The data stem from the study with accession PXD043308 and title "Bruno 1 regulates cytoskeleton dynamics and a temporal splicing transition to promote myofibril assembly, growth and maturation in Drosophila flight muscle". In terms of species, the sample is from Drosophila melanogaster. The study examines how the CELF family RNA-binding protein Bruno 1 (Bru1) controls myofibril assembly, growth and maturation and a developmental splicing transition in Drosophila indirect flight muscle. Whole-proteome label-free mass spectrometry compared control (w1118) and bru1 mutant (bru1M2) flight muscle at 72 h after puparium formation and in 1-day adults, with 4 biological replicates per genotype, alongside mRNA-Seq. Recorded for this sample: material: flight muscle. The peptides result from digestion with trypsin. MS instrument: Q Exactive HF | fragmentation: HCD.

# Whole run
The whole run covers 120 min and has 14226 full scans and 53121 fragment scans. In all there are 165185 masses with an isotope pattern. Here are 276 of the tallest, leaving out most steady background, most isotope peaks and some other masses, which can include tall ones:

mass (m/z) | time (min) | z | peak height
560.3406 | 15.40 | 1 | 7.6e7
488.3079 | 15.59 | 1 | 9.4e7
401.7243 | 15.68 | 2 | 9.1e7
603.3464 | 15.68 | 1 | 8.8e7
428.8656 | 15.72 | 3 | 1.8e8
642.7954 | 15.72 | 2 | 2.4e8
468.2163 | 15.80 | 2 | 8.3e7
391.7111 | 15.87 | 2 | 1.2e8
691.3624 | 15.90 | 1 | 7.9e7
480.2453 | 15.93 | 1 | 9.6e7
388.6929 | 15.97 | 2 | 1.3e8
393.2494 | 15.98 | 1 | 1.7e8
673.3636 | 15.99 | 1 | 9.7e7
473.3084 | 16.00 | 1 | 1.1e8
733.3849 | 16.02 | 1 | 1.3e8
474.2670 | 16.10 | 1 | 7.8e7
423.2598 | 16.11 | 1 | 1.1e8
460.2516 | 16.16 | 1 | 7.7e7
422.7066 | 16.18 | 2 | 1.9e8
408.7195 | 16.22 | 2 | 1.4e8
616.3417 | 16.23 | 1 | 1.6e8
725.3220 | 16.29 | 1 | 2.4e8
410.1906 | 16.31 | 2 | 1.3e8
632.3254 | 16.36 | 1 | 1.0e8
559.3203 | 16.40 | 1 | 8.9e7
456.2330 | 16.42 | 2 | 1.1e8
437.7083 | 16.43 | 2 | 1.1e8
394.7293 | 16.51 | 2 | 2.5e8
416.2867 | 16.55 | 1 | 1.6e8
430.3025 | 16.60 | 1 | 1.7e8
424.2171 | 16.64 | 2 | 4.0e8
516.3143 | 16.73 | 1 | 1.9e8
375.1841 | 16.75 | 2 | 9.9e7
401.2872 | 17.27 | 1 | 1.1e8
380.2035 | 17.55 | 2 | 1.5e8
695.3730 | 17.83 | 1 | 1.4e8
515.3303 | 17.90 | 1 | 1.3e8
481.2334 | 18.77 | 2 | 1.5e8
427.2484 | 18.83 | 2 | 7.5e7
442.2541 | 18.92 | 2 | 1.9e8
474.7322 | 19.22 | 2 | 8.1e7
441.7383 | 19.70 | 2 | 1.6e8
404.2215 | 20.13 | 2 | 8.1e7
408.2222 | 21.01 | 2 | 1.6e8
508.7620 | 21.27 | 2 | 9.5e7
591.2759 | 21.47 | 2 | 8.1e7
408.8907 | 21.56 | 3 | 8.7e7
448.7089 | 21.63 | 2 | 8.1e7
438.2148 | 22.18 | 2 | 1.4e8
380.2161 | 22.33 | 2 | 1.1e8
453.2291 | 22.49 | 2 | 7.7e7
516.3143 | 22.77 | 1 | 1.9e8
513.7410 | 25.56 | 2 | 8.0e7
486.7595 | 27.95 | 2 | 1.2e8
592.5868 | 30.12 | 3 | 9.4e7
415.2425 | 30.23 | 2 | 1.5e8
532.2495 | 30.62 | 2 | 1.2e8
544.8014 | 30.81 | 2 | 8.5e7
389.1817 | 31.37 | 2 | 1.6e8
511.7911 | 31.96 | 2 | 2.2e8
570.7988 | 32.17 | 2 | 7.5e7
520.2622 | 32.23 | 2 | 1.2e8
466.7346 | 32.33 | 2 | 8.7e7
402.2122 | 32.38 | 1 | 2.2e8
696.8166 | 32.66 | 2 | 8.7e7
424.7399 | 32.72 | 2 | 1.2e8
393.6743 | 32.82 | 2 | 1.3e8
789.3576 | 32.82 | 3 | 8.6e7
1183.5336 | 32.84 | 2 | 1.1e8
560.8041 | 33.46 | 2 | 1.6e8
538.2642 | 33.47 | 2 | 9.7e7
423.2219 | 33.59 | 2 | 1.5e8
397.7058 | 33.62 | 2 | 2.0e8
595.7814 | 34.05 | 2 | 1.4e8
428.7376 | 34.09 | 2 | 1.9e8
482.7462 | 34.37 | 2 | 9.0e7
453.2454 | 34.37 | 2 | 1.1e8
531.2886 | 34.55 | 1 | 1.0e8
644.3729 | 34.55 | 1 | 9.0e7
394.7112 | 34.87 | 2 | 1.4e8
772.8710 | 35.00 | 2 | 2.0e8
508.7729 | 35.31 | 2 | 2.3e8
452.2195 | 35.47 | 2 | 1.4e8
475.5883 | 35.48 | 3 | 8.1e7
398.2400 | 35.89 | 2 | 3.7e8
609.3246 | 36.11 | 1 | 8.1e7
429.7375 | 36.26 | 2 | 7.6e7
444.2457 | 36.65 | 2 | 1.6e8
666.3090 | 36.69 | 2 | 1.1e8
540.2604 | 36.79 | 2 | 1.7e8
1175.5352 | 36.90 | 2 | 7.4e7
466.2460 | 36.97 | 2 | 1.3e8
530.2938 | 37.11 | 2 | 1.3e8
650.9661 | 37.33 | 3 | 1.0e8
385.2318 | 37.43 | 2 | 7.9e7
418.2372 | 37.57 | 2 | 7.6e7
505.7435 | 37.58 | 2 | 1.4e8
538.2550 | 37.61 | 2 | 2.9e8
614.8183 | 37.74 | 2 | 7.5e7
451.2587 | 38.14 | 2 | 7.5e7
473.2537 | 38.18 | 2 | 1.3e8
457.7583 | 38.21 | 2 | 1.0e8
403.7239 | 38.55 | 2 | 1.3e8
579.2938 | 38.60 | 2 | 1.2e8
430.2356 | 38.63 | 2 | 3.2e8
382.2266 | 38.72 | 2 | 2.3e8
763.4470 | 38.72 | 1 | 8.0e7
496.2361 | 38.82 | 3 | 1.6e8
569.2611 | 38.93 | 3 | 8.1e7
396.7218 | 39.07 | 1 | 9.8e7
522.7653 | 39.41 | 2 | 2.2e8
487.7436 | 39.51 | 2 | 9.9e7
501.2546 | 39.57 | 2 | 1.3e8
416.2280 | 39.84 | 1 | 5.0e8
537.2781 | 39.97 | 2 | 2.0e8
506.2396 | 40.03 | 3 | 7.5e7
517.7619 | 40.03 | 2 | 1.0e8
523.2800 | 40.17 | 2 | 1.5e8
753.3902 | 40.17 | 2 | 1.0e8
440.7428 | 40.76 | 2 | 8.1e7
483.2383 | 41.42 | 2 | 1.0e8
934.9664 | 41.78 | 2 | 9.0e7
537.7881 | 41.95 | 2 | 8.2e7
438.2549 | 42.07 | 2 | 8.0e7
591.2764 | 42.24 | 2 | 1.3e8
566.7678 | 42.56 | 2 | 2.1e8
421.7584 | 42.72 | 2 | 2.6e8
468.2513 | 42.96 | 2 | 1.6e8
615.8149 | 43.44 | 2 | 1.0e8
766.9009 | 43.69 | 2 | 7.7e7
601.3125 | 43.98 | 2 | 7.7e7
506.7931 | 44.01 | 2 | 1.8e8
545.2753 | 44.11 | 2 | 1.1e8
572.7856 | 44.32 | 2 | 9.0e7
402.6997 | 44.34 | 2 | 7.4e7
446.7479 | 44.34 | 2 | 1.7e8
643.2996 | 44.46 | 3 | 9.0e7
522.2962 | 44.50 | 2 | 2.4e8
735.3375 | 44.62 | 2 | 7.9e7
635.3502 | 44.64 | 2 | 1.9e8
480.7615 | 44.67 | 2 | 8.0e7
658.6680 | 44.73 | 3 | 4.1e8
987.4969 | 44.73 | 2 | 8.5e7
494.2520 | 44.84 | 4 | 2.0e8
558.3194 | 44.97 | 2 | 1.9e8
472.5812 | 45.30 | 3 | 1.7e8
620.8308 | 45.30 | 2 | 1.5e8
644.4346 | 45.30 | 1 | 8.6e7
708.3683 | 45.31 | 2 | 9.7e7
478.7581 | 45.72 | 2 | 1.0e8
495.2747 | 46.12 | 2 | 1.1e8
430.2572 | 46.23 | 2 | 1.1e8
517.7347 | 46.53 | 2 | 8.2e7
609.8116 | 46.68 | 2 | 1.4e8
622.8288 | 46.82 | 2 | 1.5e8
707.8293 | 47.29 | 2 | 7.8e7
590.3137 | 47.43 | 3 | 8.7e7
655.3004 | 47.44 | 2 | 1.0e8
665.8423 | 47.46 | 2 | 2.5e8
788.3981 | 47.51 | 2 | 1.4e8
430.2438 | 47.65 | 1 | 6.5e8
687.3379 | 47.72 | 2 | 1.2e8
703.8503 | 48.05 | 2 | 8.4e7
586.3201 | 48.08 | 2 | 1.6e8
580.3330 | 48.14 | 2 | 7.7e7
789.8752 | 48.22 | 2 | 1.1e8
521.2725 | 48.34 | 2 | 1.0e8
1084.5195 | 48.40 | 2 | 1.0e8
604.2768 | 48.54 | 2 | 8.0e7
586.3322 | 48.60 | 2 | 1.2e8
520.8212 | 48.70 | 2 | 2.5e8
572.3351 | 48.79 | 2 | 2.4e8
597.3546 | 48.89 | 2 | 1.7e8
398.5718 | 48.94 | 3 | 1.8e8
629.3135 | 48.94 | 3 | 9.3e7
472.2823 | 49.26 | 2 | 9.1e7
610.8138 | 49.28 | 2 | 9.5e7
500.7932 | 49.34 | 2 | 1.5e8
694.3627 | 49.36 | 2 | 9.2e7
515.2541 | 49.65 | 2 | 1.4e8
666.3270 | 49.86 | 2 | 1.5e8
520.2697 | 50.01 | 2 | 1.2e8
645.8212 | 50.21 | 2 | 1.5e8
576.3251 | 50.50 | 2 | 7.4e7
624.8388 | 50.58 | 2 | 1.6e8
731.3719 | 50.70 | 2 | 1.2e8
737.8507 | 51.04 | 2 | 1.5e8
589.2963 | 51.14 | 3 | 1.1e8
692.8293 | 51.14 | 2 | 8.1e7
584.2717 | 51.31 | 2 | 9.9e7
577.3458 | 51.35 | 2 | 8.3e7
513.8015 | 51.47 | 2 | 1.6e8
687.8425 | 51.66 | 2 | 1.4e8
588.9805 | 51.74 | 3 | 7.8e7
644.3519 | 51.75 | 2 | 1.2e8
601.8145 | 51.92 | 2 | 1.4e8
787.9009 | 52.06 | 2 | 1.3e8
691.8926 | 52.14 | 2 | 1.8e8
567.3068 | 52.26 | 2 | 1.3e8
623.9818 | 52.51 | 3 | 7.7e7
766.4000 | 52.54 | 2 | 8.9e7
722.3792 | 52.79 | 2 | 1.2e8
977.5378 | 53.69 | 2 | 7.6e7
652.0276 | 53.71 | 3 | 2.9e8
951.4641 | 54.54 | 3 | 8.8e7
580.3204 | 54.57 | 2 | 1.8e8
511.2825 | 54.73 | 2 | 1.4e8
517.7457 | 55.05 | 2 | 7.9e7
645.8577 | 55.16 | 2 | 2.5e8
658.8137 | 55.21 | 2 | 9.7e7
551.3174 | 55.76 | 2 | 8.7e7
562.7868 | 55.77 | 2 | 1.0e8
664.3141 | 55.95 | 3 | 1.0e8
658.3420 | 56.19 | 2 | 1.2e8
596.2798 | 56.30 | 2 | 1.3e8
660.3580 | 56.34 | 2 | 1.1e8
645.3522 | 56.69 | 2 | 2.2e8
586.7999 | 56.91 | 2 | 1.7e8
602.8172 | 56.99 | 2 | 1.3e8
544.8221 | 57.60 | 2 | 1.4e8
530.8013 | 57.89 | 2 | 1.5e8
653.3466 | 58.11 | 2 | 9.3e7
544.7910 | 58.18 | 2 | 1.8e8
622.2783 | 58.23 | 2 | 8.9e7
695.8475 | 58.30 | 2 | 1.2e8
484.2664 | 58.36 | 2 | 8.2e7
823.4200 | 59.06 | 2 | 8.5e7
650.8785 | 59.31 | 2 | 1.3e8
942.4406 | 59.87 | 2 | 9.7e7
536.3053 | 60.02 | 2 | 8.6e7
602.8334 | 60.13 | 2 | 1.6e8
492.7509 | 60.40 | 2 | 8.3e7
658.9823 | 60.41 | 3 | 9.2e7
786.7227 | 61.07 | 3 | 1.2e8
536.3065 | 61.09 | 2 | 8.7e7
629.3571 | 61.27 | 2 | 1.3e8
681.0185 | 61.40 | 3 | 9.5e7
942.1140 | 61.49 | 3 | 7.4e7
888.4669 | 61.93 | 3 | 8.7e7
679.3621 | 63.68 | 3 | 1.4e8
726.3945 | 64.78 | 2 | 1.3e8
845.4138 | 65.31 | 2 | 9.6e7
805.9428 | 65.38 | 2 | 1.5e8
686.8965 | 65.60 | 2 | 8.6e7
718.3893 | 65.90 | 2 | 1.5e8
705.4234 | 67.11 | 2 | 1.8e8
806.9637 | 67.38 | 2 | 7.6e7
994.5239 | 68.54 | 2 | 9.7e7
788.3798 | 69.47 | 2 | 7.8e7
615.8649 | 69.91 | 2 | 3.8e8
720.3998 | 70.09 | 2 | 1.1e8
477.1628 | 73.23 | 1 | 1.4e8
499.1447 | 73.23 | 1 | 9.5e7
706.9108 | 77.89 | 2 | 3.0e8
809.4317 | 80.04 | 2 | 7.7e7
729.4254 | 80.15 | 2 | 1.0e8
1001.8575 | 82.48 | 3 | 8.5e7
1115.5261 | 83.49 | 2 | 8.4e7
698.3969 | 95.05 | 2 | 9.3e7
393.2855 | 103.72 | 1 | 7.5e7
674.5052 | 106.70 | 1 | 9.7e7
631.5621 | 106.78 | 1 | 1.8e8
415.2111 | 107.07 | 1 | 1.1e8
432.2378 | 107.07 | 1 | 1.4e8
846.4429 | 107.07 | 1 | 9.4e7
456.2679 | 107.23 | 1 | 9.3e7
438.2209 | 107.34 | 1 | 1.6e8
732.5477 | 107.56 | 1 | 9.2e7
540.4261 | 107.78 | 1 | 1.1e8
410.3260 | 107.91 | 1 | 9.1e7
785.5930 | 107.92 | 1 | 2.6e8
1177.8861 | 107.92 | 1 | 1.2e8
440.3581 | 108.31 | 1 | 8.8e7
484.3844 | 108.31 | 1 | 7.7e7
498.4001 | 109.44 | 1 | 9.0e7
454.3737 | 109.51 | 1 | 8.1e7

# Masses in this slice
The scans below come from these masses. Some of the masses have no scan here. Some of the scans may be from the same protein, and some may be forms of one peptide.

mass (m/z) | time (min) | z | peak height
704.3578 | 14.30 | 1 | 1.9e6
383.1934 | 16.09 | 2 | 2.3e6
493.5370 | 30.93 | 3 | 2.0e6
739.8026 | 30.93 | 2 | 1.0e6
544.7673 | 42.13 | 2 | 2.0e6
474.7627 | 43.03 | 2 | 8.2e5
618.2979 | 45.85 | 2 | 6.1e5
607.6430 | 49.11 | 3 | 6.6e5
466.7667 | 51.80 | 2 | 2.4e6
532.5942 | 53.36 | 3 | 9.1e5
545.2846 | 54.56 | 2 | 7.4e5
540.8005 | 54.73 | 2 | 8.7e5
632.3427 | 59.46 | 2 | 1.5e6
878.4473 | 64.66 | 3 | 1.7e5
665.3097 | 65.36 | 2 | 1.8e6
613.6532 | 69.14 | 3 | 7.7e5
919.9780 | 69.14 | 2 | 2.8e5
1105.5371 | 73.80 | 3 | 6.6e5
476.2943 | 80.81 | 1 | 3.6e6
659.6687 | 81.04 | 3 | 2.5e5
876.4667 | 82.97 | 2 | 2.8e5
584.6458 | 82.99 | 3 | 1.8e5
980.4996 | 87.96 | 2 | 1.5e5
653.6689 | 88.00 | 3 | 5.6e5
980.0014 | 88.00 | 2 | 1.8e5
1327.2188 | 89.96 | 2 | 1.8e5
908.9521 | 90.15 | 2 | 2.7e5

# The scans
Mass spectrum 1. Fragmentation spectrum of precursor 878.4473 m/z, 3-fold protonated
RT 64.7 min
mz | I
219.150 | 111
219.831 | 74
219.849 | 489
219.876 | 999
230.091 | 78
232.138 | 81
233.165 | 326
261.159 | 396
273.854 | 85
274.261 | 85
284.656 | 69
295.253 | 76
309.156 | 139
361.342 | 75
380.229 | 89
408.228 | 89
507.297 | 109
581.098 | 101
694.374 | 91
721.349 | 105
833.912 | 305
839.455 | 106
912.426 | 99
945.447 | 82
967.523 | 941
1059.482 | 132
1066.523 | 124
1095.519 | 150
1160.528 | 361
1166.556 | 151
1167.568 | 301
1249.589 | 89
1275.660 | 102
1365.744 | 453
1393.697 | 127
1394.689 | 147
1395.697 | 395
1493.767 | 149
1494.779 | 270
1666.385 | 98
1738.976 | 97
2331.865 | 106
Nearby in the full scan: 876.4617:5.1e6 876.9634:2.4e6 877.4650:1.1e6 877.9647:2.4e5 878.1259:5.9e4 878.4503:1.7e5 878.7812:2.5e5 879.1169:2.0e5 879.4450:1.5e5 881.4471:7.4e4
Peptide: LIRPTEEQPPNVVTFSVSMEMTK [0.90]
From: Large ribosomal subunit protein uL23m (mRpL23, Q9W021)
Fragment assignments:
y8: 912.43
y9: 1059.48
y10: 1160.53
y15^2+: 833.91
b7: 839.46
b8: 967.52
b11: 1275.66
internal PPN: 309.16

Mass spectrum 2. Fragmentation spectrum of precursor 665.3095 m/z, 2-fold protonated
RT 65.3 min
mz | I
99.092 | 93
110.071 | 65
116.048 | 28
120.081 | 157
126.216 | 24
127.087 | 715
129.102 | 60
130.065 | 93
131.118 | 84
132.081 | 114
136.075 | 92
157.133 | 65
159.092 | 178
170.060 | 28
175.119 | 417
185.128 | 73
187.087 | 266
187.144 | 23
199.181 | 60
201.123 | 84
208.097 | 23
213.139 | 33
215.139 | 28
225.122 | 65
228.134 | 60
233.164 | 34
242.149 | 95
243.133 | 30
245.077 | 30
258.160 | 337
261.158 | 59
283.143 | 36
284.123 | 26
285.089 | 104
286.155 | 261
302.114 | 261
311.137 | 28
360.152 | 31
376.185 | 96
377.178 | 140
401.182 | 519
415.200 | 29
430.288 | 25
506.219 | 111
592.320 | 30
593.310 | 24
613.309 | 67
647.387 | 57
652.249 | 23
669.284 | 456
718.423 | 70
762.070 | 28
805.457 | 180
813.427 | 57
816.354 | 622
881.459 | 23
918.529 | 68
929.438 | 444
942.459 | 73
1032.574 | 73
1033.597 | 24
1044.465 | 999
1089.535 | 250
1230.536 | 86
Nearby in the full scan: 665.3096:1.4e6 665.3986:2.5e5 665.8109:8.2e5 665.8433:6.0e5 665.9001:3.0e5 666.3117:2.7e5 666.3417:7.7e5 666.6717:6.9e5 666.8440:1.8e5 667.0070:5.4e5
Peptide: VWDLFYESDR [0.99]
From: Eukaryotic translation initiation factor 3 subunit C (eIF3c, A1ZAX1)
Fragment assignments:
y1: 175.12
y3: 377.18
y4: 506.22
y5: 669.28
y6: 816.35
y7: 929.44
y8: 1044.47
y9: 1230.54
b2: 286.16
b3: 401.18
y3-NH3: 360.15
a2: 258.16
internal LF-CO: 233.16
internal LF: 261.16
internal FY-CO: 283.14
internal WD: 302.11
internal FY: 311.14
internal DLF: 376.19
internal WDL: 415.20
immonium F: 120.08
immonium Y: 136.08
immonium W: 159.09

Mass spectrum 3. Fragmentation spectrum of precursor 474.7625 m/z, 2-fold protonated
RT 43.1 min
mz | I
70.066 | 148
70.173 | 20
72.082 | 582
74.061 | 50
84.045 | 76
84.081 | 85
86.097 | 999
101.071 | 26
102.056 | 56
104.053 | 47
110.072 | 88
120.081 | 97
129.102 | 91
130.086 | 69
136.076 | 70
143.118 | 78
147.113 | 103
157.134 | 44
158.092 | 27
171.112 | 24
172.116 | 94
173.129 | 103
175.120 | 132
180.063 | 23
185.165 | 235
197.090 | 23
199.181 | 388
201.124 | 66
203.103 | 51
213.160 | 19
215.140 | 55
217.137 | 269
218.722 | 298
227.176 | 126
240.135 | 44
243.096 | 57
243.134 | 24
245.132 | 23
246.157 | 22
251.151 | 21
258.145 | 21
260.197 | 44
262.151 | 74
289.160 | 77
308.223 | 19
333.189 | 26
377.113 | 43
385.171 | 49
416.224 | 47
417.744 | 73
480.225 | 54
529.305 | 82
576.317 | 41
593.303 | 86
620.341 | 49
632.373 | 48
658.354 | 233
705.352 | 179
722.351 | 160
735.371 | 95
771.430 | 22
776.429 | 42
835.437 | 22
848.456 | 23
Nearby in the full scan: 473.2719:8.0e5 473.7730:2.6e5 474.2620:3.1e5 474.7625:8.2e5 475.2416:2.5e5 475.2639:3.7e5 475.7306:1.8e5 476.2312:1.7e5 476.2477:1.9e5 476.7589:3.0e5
Peptide: LLEIM[Oxidation]SAR [0.99]
From: Eukaryotic translation initiation factor 3 subunit C (eIF3c, A1ZAX1)
Fragment assignments:
y1: 175.12
y2: 246.16
y3: 333.19
y4: 480.23
y5: 593.30
y6: 722.35
y7: 835.44
b2: 227.18
y1-NH3: 158.09
y4-CH4SO: 416.22
y6-CH4SO: 658.35
a2: 199.18
immonium E-H2O: 84.05
immonium L/I: 86.10
immonium E: 102.06
immonium M: 104.05

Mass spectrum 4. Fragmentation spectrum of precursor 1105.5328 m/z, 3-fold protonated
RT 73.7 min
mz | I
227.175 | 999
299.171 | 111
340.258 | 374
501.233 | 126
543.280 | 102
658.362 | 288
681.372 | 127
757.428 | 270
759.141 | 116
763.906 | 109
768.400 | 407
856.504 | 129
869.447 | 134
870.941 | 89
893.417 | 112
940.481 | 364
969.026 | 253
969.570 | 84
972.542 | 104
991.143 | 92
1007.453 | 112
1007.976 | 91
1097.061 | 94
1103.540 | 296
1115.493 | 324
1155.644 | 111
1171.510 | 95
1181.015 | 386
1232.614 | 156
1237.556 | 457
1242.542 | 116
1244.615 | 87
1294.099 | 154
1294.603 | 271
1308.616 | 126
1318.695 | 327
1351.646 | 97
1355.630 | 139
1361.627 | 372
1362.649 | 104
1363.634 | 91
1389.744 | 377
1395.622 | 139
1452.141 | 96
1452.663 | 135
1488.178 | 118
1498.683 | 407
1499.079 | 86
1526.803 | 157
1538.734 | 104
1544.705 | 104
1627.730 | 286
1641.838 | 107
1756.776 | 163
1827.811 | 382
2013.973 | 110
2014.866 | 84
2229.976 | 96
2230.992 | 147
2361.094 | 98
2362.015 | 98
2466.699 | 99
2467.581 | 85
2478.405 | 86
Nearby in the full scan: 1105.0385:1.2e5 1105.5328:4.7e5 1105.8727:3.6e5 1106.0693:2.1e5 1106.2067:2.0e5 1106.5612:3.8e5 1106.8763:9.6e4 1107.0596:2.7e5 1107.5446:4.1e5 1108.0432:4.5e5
Peptide: LLLAN[Deamidated]ADIIM[Oxidation]SESVAEEHEEYATSPFYVR [0.45]
From: Eukaryotic translation initiation factor 3 subunit C (eIF3c, A1ZAX1), if the peptide is right
Fragment assignments:
y5: 681.37
y6: 768.40
y7: 869.45
y8: 940.48
y9: 1103.54
y11: 1361.63
y12: 1498.68
y13: 1627.73
y14: 1756.78
y15: 1827.81
y17^2+: 1007.45
y19: 2229.98
y19^2+: 1115.49
y25^2+: 1452.66
y26^2+: 1488.18
y27^2+: 1544.71
b2: 227.18
b3: 340.26
y9-H2O^2+: 543.28
b24-H2O^2+: 1308.62
y19 iso1: 2230.99

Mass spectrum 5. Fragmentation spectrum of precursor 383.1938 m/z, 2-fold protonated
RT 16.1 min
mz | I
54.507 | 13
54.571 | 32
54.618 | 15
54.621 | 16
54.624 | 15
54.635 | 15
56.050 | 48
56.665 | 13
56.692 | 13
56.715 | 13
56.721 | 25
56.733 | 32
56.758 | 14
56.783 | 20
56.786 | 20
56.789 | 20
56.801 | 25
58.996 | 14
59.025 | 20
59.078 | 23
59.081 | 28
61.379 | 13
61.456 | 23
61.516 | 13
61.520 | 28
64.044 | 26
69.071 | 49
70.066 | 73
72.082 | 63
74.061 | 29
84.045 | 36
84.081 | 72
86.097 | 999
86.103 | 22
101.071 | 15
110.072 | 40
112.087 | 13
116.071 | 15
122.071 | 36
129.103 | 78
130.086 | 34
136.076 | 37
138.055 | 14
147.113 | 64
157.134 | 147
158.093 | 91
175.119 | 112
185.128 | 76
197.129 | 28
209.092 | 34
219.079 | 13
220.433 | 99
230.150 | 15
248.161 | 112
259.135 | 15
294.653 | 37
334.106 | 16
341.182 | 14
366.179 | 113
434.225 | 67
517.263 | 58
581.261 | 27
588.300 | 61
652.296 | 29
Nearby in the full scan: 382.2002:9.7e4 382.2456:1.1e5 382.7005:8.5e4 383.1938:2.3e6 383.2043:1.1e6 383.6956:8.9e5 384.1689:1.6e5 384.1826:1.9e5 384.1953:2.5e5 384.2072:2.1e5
Peptide: IAM[Oxidation]GETK [0.99]
From: Large ribosomal subunit protein uL23m (mRpL23, Q9W021)
Fragment assignments:
y1: 147.11
y2: 248.16
y4: 434.23
y5: 581.26
y6: 652.30
b2: 185.13
y1-H2O: 129.10
y1-NH3: 130.09
y2-H2O: 230.15
y5-CH4SO: 517.26
y6-CH4SO: 588.30
a2: 157.13
internal AM[Oxidation]: 219.08
internal M[Oxidation]GE: 334.11
immonium T: 74.06
immonium E-H2O: 84.05
immonium K-NH3: 84.08
immonium L/I: 86.10

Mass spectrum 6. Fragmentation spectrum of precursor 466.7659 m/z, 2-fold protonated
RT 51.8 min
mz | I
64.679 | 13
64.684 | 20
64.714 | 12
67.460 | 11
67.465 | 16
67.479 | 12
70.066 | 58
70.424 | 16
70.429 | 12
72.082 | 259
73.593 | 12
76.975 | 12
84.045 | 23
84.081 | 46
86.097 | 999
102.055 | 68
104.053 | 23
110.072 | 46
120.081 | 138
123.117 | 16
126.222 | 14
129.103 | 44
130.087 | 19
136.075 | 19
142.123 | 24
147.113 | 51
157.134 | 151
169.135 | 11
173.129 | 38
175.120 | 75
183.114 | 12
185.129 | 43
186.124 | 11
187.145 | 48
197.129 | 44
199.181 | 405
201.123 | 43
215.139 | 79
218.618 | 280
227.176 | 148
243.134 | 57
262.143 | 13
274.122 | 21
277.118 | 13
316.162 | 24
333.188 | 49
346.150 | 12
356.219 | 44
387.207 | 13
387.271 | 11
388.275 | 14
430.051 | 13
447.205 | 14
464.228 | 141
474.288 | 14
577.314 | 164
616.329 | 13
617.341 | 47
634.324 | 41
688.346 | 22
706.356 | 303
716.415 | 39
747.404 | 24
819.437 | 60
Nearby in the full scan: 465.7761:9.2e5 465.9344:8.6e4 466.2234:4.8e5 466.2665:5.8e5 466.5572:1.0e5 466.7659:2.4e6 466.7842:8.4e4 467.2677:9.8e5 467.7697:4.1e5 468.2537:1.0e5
Compared with scan 3, the neutral mass is about 15.99 Da lighter. Recurring here: that scan's b2, y1 and y3. Moved by the same mass: scan 3's y4 to 464.23, y5 to 577.31, y6 to 706.36, y7 to 819.44.
Peptide: LLEIMSAR [0.99]
From: Eukaryotic translation initiation factor 3 subunit C (eIF3c, A1ZAX1)
Fragment assignments:
y1: 175.12
y3: 333.19
y4: 464.23
y5: 577.31
y6: 706.36
y7: 819.44
b2: 227.18
b3: 356.22
y3-NH3: 316.16
y4-NH3: 447.21
y6-H2O: 688.35
a2: 199.18
internal LE-CO: 215.14
internal LE: 243.13
immonium E-H2O: 84.05
immonium L/I: 86.10
immonium E: 102.06
immonium M: 104.05

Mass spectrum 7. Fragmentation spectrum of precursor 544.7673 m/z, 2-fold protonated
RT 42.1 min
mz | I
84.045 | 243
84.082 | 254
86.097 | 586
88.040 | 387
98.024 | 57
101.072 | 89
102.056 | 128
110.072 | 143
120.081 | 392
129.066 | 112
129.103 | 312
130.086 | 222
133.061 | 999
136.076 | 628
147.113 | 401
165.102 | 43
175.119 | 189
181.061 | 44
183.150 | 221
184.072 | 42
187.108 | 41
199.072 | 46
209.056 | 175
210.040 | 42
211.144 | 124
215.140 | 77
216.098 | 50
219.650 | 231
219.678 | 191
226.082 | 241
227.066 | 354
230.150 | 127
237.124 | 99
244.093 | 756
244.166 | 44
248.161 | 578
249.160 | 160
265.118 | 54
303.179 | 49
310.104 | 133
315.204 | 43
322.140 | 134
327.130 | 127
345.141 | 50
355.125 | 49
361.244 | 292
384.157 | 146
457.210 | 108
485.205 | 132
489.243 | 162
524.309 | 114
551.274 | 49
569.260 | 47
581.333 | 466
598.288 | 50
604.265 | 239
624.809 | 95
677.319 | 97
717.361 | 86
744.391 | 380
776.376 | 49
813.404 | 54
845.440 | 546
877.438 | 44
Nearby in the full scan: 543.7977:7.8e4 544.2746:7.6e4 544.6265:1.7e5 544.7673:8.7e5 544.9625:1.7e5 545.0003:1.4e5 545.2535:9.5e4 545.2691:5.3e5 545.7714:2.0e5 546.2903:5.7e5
Peptide: DQTYGYITK [0.99]
From: Large ribosomal subunit protein uL23m (mRpL23, Q9W021)
Fragment assignments:
y1: 147.11
y2: 248.16
y3: 361.24
y4: 524.31
y5: 581.33
y6: 744.39
y7: 845.44
b2: 244.09
b3: 345.14
y1-H2O: 129.10
y1-NH3: 130.09
y2-H2O: 230.15
b2-H2O: 226.08
b2-NH3: 227.07
b3-H2O: 327.13
a1: 88.04
a2: 216.10
internal IT: 215.14
internal TY-CO: 237.12
internal TY: 265.12
internal TYG: 322.14
internal YGY: 384.16
internal TYGY: 485.21
immonium Q-NH3: 84.05
immonium K-NH3: 84.08
immonium L/I: 86.10
immonium Q: 101.07
immonium Y: 136.08

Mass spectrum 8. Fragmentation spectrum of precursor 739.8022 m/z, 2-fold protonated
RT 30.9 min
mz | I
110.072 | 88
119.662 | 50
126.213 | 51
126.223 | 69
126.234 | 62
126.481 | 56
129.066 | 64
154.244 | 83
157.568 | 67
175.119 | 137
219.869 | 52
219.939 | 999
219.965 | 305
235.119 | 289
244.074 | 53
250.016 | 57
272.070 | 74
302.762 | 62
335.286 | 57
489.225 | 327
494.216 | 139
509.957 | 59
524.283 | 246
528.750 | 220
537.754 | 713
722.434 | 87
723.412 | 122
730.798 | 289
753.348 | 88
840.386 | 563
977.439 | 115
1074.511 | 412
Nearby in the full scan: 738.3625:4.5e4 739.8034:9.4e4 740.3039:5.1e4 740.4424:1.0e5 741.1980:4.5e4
Peptide: EC[Carbamidomethyl]DPHSNDYVSR [0.99]
From: Eukaryotic translation initiation factor 3 subunit C (eIF3c, A1ZAX1)
Fragment assignments:
y1: 175.12
y4: 524.28
y6: 753.35
y7: 840.39
y8: 977.44
y8^2+: 489.23
y9: 1074.51
y9^2+: 537.75
y9-H2O^2+: 528.75
b2-H2O: 272.07
parent-H2O^2+: 730.80
internal PH: 235.12
immonium H: 110.07

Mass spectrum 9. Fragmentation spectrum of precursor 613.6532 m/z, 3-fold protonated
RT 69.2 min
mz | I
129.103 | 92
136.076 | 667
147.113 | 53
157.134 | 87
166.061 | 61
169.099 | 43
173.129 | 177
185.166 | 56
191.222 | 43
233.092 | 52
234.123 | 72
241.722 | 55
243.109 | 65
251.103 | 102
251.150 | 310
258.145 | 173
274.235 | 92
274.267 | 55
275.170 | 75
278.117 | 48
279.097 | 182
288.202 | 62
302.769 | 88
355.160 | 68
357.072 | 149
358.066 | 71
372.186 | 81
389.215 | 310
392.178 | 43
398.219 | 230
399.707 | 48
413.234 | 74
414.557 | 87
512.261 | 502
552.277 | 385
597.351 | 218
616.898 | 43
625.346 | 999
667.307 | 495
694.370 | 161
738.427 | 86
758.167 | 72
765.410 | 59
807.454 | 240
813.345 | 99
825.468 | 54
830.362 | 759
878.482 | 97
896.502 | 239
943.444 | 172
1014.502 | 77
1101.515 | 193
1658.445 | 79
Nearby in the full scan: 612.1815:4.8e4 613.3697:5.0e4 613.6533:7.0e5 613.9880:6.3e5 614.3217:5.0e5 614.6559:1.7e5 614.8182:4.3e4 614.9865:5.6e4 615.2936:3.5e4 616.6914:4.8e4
Peptide: IHFNIISAIYDYNQK [0.99]
From: Eukaryotic translation initiation factor 3 subunit C (eIF3c, A1ZAX1)
Fragment assignments:
y1: 147.11
y2: 275.17
y3: 389.22
y4: 552.28
y5: 667.31
y6: 830.36
y7: 943.44
y8: 1014.50
y9: 1101.52
b2: 251.15
b3: 398.22
b4: 512.26
b5: 625.35
b6: 738.43
b7: 825.47
b7^2+: 413.23
b8: 896.50
y1-H2O: 129.10
y2-NH3: 258.15
y3-NH3: 372.19
y6-NH3: 813.35
b7-H2O: 807.45
b8-H2O: 878.48
a5: 597.35
internal NQ: 243.11
internal YD-CO: 251.10
internal YD: 279.10
internal IYD: 392.18
immonium Y: 136.08

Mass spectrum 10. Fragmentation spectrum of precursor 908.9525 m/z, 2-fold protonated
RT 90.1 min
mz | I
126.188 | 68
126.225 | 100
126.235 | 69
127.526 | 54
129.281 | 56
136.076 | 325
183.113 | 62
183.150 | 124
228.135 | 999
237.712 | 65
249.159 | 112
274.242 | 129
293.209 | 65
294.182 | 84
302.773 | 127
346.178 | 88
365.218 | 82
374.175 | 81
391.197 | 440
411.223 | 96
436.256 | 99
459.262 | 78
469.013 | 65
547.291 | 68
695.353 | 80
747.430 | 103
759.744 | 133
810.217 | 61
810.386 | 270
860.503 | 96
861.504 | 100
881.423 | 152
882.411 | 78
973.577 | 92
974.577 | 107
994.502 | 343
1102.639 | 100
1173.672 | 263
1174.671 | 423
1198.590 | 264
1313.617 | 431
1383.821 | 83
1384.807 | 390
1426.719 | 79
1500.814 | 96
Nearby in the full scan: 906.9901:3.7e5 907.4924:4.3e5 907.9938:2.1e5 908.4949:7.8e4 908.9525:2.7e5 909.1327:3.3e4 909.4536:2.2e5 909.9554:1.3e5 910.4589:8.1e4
Peptide: LNYLDGFLADMQAAFK [0.99]
From: Signal recognition particle receptor subunit alpha homolog (SrpRalpha, Q9U5L1)
Fragment assignments:
y2: 294.18
y3: 365.22
y4: 436.26
y6: 695.35
y7: 810.39
y8: 881.42
y9: 994.50
y11: 1198.59
y12: 1313.62
y13: 1426.72
b2: 228.14
b3: 391.20
y5-NH3: 547.29
b3-NH3: 374.18
immonium Y: 136.08

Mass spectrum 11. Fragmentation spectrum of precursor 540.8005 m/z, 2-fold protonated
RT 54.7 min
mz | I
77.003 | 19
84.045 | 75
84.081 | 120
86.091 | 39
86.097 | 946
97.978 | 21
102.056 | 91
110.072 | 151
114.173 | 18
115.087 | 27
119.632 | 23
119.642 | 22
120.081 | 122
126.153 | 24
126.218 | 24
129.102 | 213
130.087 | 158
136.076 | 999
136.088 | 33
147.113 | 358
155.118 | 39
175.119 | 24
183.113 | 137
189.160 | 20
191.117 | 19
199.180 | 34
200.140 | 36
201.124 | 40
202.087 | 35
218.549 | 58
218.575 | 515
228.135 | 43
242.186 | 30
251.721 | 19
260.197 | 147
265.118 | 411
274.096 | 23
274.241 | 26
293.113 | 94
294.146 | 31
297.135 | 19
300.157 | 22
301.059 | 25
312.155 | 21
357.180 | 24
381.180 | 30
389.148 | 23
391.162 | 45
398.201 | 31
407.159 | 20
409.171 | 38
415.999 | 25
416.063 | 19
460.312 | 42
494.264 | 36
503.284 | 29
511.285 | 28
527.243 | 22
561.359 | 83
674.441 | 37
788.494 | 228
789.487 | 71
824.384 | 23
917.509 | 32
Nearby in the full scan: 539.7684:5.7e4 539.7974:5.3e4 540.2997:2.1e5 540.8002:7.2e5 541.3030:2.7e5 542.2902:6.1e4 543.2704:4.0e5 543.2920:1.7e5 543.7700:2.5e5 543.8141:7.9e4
Peptide: YENLTSIIK [0.99]
From: Eukaryotic translation initiation factor 3 subunit C (eIF3c, A1ZAX1)
Fragment assignments:
y1: 147.11
y2: 260.20
y4: 460.31
y5: 561.36
y6: 674.44
y7: 788.49
b2: 293.11
b3: 407.16
y1-H2O: 129.10
y1-NH3: 130.09
y2-H2O: 242.19
b3-H2O: 389.15
a2: 265.12
internal SI-H2O: 183.11
internal NL-CO: 200.14
internal SI: 201.12
internal NL: 228.14
internal ENL: 357.18
immonium E-H2O: 84.05
immonium K-NH3: 84.08
immonium L/I: 86.10
immonium E: 102.06
immonium Y: 136.08

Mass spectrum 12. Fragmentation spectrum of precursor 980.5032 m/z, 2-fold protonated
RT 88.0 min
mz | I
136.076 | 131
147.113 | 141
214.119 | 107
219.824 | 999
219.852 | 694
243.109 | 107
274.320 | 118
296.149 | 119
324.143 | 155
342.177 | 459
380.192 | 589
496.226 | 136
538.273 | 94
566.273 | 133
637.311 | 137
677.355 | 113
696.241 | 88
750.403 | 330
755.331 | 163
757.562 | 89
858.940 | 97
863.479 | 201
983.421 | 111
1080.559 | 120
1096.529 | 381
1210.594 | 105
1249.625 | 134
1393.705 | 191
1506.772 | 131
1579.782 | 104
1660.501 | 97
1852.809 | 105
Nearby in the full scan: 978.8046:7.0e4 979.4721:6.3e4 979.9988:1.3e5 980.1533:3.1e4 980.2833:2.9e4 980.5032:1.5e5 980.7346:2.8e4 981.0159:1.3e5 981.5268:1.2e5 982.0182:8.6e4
Peptide: LEHWALLLEVMQSMMK isolated at M+1 [0.99]
From: Eukaryotic translation initiation factor 3 subunit C (eIF3c, A1ZAX1)
Fragment assignments:
y1: 147.11
y4: 496.23
y6: 755.33
y8: 983.42
y9: 1096.53
y12: 1393.71
y13: 1579.78
y14^2+: 858.94
b3: 380.19
b4: 566.27
b5: 637.31
b6: 750.40
b7: 863.48

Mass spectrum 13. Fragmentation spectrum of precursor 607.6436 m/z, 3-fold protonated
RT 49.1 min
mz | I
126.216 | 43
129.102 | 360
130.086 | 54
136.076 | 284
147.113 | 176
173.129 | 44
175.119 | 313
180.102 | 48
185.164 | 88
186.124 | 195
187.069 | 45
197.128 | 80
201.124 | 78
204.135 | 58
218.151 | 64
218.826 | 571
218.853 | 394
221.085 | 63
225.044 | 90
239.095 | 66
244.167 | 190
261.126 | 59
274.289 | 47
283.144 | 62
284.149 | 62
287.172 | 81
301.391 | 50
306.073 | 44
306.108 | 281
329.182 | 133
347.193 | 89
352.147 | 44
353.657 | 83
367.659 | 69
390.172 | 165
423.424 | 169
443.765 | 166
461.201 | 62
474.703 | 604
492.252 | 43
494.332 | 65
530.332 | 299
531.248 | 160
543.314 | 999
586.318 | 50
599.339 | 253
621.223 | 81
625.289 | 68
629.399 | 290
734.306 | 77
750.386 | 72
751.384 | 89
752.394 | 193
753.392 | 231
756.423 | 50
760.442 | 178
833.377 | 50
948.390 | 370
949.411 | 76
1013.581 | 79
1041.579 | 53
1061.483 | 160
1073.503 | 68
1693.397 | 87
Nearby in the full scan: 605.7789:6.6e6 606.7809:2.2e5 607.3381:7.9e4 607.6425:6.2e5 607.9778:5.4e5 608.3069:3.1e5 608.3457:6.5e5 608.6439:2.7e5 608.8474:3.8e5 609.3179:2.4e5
Peptide: DAHHC[Carbamidomethyl]LVDLMVTGKPK [0.99]
From: Eukaryotic translation initiation factor 3 subunit C (eIF3c, A1ZAX1)
Fragment assignments:
y1: 147.11
y2: 244.17
y5: 530.33
y6: 629.40
y7: 760.44
b2: 187.07
b5: 621.22
b6: 734.31
b6^2+: 367.66
b7: 833.38
b8^2+: 474.70
b9: 1061.48
b9^2+: 531.25
y1-H2O: 129.10
y1-NH3: 130.09
internal TGK: 287.17

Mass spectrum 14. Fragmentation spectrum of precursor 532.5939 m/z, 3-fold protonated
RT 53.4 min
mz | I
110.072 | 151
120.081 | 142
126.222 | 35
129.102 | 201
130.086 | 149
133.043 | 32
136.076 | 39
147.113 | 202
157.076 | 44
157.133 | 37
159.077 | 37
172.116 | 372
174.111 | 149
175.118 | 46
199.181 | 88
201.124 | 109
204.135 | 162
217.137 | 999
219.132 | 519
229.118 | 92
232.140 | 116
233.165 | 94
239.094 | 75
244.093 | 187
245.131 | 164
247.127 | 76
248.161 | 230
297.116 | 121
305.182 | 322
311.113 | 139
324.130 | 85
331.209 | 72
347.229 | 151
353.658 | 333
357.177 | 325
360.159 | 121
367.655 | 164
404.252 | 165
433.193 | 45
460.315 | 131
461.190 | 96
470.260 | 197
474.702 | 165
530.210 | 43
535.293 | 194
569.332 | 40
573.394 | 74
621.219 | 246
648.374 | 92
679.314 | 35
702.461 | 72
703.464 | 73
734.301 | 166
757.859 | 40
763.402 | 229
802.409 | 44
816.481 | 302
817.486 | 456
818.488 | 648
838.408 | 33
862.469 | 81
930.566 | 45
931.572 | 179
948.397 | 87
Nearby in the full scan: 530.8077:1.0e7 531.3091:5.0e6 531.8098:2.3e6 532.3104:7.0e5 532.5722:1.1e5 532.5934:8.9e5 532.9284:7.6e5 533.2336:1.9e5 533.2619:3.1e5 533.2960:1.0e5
Against scan 13, the neutral mass is about 225.15 Da lighter. Shared peaks include scan 13's b5, b6, b6^2+, b8^2+ and y1. Moved by the same mass: scan 13's y5 to 305.18 (y3 here), y6 to 404.25 (y4 here), y7 to 535.29 (y5 here).
Peptide: DAHHC[Carbamidomethyl]LVDLMVTGK [0.99]
From: Eukaryotic translation initiation factor 3 subunit C (eIF3c, A1ZAX1)
Fragment assignments:
y1: 147.11
y2: 204.14
y3: 305.18
y4: 404.25
y5: 535.29
y6: 648.37
y7: 763.40
y8: 862.47
b3: 324.13
b4: 461.19
b5: 621.22
b5^2+: 311.11
b6: 734.30
b6^2+: 367.66
b8: 948.40
b8^2+: 474.70
y1-H2O: 129.10
y1-NH3: 130.09
a2: 159.08
a4: 433.19
internal DLM: 360.16
immonium H: 110.07
immonium C(cam): 133.04

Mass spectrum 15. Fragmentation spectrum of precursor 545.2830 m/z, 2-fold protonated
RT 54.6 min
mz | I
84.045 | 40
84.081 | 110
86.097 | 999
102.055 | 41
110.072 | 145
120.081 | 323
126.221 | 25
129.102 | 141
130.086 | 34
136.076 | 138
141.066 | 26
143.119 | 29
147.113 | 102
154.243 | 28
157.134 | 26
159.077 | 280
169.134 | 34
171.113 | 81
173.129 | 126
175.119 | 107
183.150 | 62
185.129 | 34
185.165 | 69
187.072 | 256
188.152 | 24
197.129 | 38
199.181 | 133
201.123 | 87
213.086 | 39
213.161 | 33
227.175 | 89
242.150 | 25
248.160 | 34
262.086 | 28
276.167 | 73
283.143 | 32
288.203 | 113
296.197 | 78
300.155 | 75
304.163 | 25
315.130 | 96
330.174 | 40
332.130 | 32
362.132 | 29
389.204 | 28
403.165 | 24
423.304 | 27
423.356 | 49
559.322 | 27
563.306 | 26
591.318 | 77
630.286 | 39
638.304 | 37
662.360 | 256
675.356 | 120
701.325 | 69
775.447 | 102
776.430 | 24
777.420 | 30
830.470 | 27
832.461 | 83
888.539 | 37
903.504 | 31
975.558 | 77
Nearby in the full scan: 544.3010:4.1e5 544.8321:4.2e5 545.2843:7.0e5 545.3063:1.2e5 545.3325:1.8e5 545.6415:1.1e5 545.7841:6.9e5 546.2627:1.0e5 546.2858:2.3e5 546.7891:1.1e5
Peptide: DAAGIAMEAIK [0.99]
From: Signal recognition particle receptor subunit alpha homolog (SrpRalpha, Q9U5L1)
Fragment assignments:
y1: 147.11
y5: 591.32
y6: 662.36
y7: 775.45
y8: 832.46
y9: 903.50
b2: 187.07
b4: 315.13
b7: 630.29
y1-H2O: 129.10
y1-NH3: 130.09
a2: 159.08
internal GI-CO: 143.12
internal IA-CO: 157.13
internal GI: 171.11
internal IA: 185.13
internal AGI: 242.15
internal AME: 332.13
internal AMEA: 403.17
immonium E-H2O: 84.05
immonium K-NH3: 84.08
immonium L/I: 86.10
immonium E: 102.06

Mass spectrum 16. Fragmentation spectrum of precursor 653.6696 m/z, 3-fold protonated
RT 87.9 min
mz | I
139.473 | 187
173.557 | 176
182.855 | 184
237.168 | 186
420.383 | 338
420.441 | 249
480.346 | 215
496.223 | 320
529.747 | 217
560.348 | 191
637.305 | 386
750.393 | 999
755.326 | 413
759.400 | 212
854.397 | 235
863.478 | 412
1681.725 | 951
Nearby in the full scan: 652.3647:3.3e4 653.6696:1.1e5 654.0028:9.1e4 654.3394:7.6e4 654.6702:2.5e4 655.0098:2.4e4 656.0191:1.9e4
Peptide: LEHWALLLEVMQSMMK [0.90]
From: Eukaryotic translation initiation factor 3 subunit C (eIF3c, A1ZAX1)
Fragment assignments:
y4: 496.22
y6: 755.33
y7: 854.40
b5: 637.31
b6: 750.39
b7: 863.48

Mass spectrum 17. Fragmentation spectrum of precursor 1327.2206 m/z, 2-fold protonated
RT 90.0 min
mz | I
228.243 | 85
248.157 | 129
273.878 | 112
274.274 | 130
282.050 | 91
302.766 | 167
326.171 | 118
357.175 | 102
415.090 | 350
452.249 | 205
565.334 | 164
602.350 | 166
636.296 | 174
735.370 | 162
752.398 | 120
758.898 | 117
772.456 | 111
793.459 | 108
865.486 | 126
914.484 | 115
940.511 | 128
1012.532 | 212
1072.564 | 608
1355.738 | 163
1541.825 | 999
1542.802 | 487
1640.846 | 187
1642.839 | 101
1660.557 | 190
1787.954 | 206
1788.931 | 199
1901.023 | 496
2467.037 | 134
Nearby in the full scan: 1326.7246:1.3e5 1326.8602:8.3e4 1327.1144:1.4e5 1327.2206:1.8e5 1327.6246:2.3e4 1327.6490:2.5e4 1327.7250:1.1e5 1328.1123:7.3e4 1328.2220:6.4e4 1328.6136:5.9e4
Peptide: VNNPDLVLFVGEALVGNEAVDQLVK isolated at M+1 [0.90]
From: Signal recognition particle receptor subunit alpha homolog (SrpRalpha, Q9U5L1)
Fragment assignments:
y5: 602.35
y7: 772.46
y10: 1072.56
y13: 1355.74
y15: 1541.83
y17: 1787.95
y18: 1901.02
b7: 752.40
b8: 865.49
b9: 1012.53
b6-NH3: 636.30
b7-NH3: 735.37
internal PDL: 326.17
internal DQL: 357.18

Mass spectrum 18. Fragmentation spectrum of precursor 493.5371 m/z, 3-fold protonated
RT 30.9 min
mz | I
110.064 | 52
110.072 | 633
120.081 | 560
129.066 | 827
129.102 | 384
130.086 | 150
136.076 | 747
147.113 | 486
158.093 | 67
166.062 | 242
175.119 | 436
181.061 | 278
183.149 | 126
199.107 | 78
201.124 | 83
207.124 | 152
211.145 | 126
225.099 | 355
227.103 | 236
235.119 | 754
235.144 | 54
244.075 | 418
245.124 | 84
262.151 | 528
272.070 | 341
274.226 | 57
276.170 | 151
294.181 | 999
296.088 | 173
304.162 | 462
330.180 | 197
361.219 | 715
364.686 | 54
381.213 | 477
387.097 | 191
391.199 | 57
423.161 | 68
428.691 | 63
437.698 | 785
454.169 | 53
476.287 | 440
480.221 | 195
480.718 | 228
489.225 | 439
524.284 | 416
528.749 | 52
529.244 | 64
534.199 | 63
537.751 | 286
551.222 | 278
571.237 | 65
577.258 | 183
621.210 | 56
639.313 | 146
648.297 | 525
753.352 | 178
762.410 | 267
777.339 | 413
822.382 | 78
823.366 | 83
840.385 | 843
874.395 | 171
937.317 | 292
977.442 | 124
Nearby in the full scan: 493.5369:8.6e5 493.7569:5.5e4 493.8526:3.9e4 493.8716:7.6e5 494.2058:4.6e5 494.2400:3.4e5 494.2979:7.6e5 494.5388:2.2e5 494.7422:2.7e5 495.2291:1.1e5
The same neutral mass as scan 8, at another charge and at about the same time. Recurring here: that scan's y1, y4, y6, y7, y8, y8^2+ and y9^2+.
Peptide: EC[Carbamidomethyl]DPHSNDYVSR [0.99]
From: Eukaryotic translation initiation factor 3 subunit C (eIF3c, A1ZAX1)
Fragment assignments:
y1: 175.12
y2: 262.15
y3: 361.22
y4: 524.28
y5: 639.31
y6: 753.35
y7: 840.39
y8: 977.44
y8^2+: 489.23
y9^2+: 537.75
y1-NH3: 158.09
y2-NH3: 245.12
y8-H2O^2+: 480.22
y9-H2O^2+: 528.75
b2-H2O: 272.07
b3-H2O: 387.10
b5-H2O: 621.21
b8-H2O: 937.32
internal HSND: 454.17
internal PHSND: 551.22
immonium H: 110.07
immonium Y: 136.08
y8-H2O^2+ iso1: 480.72
Probably co-isolated: LPEAGTDER [z=2] - b2 211.15, y2 304.16, y5 577.26, y6 648.30, y7 777.34, y8 874.40

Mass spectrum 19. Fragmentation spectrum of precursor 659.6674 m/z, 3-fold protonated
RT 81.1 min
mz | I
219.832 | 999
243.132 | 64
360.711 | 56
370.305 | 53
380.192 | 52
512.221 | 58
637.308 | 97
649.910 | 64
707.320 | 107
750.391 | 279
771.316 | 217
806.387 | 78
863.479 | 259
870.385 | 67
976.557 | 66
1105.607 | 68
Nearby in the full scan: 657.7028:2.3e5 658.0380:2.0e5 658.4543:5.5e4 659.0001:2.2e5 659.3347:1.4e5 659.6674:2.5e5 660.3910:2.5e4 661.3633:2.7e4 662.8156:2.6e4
Peptide: LEHWALLLEVMQSMM[Oxidation]K isolated at M+2 [0.50]; or LEHWALLLEVMQSM[Oxidation]MK isolated at M+2 [0.45]
From: Eukaryotic translation initiation factor 3 subunit C (eIF3c, A1ZAX1)
Fragment assignments, taking the likeliest candidate:
y4: 512.22
y6: 771.32
y7: 870.39
b2: 243.13
b3: 380.19
b5: 637.31
b6: 750.39
b7: 863.48
b8: 976.56
b9: 1105.61
y6-CH4SO: 707.32
y7-CH4SO: 806.39

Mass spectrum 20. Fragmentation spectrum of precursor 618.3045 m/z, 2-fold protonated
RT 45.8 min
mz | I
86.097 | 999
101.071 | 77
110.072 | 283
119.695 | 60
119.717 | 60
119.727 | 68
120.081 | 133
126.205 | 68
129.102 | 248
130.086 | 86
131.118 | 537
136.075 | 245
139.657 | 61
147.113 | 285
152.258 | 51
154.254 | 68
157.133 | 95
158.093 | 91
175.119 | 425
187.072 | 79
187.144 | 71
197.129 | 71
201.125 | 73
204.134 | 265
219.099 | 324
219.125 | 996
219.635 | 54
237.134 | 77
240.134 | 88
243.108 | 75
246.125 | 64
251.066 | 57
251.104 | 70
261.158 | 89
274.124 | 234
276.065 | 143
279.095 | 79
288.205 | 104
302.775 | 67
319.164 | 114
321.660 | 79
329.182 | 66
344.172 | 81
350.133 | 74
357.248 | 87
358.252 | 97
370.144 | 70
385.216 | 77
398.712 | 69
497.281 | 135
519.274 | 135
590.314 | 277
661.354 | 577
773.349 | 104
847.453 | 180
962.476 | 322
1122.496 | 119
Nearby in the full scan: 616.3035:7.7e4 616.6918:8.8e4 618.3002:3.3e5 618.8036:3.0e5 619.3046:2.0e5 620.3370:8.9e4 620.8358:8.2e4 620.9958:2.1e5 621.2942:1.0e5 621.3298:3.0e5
Peptide: LC[Carbamidomethyl]DSVAASLDGK [0.90]
From: Signal recognition particle receptor subunit alpha homolog (SrpRalpha, Q9U5L1)
Fragment assignments:
y1: 147.11
y2: 204.13
y3: 319.16
y5: 519.27
y6: 590.31
y7: 661.35
y9: 847.45
y10: 962.48
y11: 1122.50
b2: 274.12
y1-H2O: 129.10
y1-NH3: 130.09
a2: 246.13
internal SVAA: 329.18
immonium L/I: 86.10

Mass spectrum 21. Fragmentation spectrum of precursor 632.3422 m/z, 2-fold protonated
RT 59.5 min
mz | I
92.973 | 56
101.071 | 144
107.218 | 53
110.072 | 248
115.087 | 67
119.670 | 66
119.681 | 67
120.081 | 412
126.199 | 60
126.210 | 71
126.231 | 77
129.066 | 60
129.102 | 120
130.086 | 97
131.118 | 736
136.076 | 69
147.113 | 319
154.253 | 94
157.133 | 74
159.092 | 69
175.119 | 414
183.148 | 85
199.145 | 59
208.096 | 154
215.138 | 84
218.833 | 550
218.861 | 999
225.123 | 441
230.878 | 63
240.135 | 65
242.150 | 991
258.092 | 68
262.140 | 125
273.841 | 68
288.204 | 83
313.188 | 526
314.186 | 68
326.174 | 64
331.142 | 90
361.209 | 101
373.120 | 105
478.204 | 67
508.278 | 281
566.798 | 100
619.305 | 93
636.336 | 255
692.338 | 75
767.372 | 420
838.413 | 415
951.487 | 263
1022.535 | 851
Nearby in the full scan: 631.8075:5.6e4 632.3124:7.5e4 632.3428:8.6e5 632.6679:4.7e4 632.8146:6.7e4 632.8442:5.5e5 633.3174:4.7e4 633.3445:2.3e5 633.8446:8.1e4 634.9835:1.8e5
Peptide: LQALAMQFVDK [0.99]
From: Eukaryotic translation initiation factor 3 subunit C (eIF3c, A1ZAX1)
Fragment assignments:
y1: 147.11
y2: 262.14
y3: 361.21
y4: 508.28
y5: 636.34
y6: 767.37
y7: 838.41
y9: 1022.54
b2: 242.15
b3: 313.19
y1-H2O: 129.10
y1-NH3: 130.09
y5-NH3: 619.31
y10-H2O^2+: 566.80
b2-NH3: 225.12
internal AMQ: 331.14
immonium Q: 101.07
immonium F: 120.08

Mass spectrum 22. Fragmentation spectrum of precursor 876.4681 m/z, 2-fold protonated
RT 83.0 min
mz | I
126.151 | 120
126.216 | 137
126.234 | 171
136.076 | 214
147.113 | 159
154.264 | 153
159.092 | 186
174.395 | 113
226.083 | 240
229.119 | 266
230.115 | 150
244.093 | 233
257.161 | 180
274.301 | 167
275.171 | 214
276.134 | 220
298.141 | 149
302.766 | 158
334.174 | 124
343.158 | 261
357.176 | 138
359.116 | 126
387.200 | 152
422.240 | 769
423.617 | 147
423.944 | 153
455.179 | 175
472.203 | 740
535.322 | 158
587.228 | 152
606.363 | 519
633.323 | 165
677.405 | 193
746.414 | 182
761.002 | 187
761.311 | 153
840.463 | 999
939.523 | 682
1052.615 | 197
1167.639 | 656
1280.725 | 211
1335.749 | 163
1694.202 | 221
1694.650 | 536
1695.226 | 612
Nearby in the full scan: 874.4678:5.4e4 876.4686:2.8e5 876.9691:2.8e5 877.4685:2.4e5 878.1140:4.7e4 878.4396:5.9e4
Peptide: LDNELDLVYAAIFQK [0.99]
From: Signal recognition particle receptor subunit alpha homolog (SrpRalpha, Q9U5L1)
Fragment assignments:
y1: 147.11
y2: 275.17
y3: 422.24
y4: 535.32
y5: 606.36
y6: 677.41
y7: 840.46
y8: 939.52
y9: 1052.62
y10: 1167.64
y11: 1280.73
b2: 229.12
b3: 343.16
b4: 472.20
y2-H2O: 257.16
b4-NH3: 455.18
internal NE-H2O: 226.08
internal NE: 244.09
internal FQ: 276.13
internal VYA: 334.17
internal NEL: 357.18
immonium Y: 136.08

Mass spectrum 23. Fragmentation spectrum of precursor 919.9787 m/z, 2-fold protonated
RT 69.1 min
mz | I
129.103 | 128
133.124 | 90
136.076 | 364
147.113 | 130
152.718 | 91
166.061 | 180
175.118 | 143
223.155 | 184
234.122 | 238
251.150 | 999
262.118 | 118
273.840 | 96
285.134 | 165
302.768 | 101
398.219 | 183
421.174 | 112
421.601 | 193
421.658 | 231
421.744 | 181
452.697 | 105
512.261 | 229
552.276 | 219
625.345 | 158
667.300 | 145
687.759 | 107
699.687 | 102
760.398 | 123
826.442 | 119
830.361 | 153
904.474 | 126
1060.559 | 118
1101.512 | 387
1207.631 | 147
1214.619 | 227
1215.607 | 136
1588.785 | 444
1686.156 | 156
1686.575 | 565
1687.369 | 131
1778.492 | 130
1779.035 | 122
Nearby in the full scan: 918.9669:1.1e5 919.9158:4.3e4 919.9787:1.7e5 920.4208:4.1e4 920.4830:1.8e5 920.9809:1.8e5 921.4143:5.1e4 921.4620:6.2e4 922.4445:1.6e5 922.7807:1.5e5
The same neutral mass as scan 9, in a different charge state and at about the same time. Recurring here: scan 9's b3, b4, b5, y1, y4, y5, y6 and y9.
Peptide: IHFNIISAIYDYNQK [0.99]
From: Eukaryotic translation initiation factor 3 subunit C (eIF3c, A1ZAX1)
Fragment assignments:
y1: 147.11
y4: 552.28
y5: 667.30
y6: 830.36
y9: 1101.51
y10: 1214.62
y13: 1588.79
b2: 251.15
b3: 398.22
b4: 512.26
b5: 625.35
y1-H2O: 129.10
a2: 223.16
internal FN-CO: 234.12
internal FN: 262.12
internal HF: 285.13
immonium Y: 136.08

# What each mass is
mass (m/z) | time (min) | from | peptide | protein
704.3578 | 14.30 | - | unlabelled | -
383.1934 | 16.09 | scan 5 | IAM[Oxidation]GETK | mRpL23
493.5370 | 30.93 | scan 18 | EC[Carbamidomethyl]DPHSNDYVSR | eIF3c
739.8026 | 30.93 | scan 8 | EC[Carbamidomethyl]DPHSNDYVSR | eIF3c
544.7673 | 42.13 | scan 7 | DQTYGYITK | mRpL23
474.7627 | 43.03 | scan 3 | LLEIM[Oxidation]SAR | eIF3c
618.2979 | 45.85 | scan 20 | LC[Carbamidomethyl]DSVAASLDGK | SrpRalpha
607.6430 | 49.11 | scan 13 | DAHHC[Carbamidomethyl]LVDLMVTGKPK | eIF3c
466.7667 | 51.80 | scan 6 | LLEIMSAR | eIF3c
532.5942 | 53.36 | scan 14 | DAHHC[Carbamidomethyl]LVDLMVTGK | eIF3c
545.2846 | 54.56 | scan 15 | DAAGIAMEAIK | SrpRalpha
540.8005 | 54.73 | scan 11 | YENLTSIIK | eIF3c
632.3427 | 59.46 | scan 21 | LQALAMQFVDK | eIF3c
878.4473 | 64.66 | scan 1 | LIRPTEEQPPNVVTFSVSMEMTK | mRpL23
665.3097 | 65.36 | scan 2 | VWDLFYESDR | eIF3c
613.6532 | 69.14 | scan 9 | IHFNIISAIYDYNQK | eIF3c
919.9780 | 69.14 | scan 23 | IHFNIISAIYDYNQK | eIF3c
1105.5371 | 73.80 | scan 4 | LLLAN[Deamidated]ADIIM[Oxidation]SESVAEEHEEYATSPFYVR (only a guess) | eIF3c, if the peptide is right
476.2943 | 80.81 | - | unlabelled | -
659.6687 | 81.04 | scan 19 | LEHWALLLEVMQSMM[Oxidation]K isolated at M+2 (site uncertain) | eIF3c
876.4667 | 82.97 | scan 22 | LDNELDLVYAAIFQK | SrpRalpha
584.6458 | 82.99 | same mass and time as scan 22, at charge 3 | LDNELDLVYAAIFQK | SrpRalpha
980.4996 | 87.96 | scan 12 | LEHWALLLEVMQSMMK isolated at M+1 | eIF3c
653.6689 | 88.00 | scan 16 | LEHWALLLEVMQSMMK | eIF3c
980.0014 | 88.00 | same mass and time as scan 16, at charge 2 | LEHWALLLEVMQSMMK | eIF3c
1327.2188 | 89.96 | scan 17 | VNNPDLVLFVGEALVGNEAVDQLVK isolated at M+1 | SrpRalpha
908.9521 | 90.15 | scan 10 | LNYLDGFLADMQAAFK | SrpRalpha

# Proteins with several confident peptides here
- Scans 1, 5 and 7: 3 peptides of Large ribosomal subunit protein uL23m (mRpL23, Q9W021). These scans cover residues 27-49, 71-77 and 79-87 of its 150 residues.
- Scans 2, 3, 6, 8, 9, 11, 12, 13, 14, 16, 18, 19, 21 and 23: 9 peptides of Eukaryotic translation initiation factor 3 subunit C (eIF3c, A1ZAX1). These scans cover residues 52-60, 312-319, 353-367, 374-389, 438-449, 594-609, 731-740 and 818-828 of its 910 residues. Scan 4 may belong here too.
- Scans 10, 15, 17, 20 and 22: 5 peptides of Signal recognition particle receptor subunit alpha homolog (SrpRalpha, Q9U5L1). These scans cover residues 59-73, 77-92, 339-350, 474-484 and 518-542 of its 614 residues.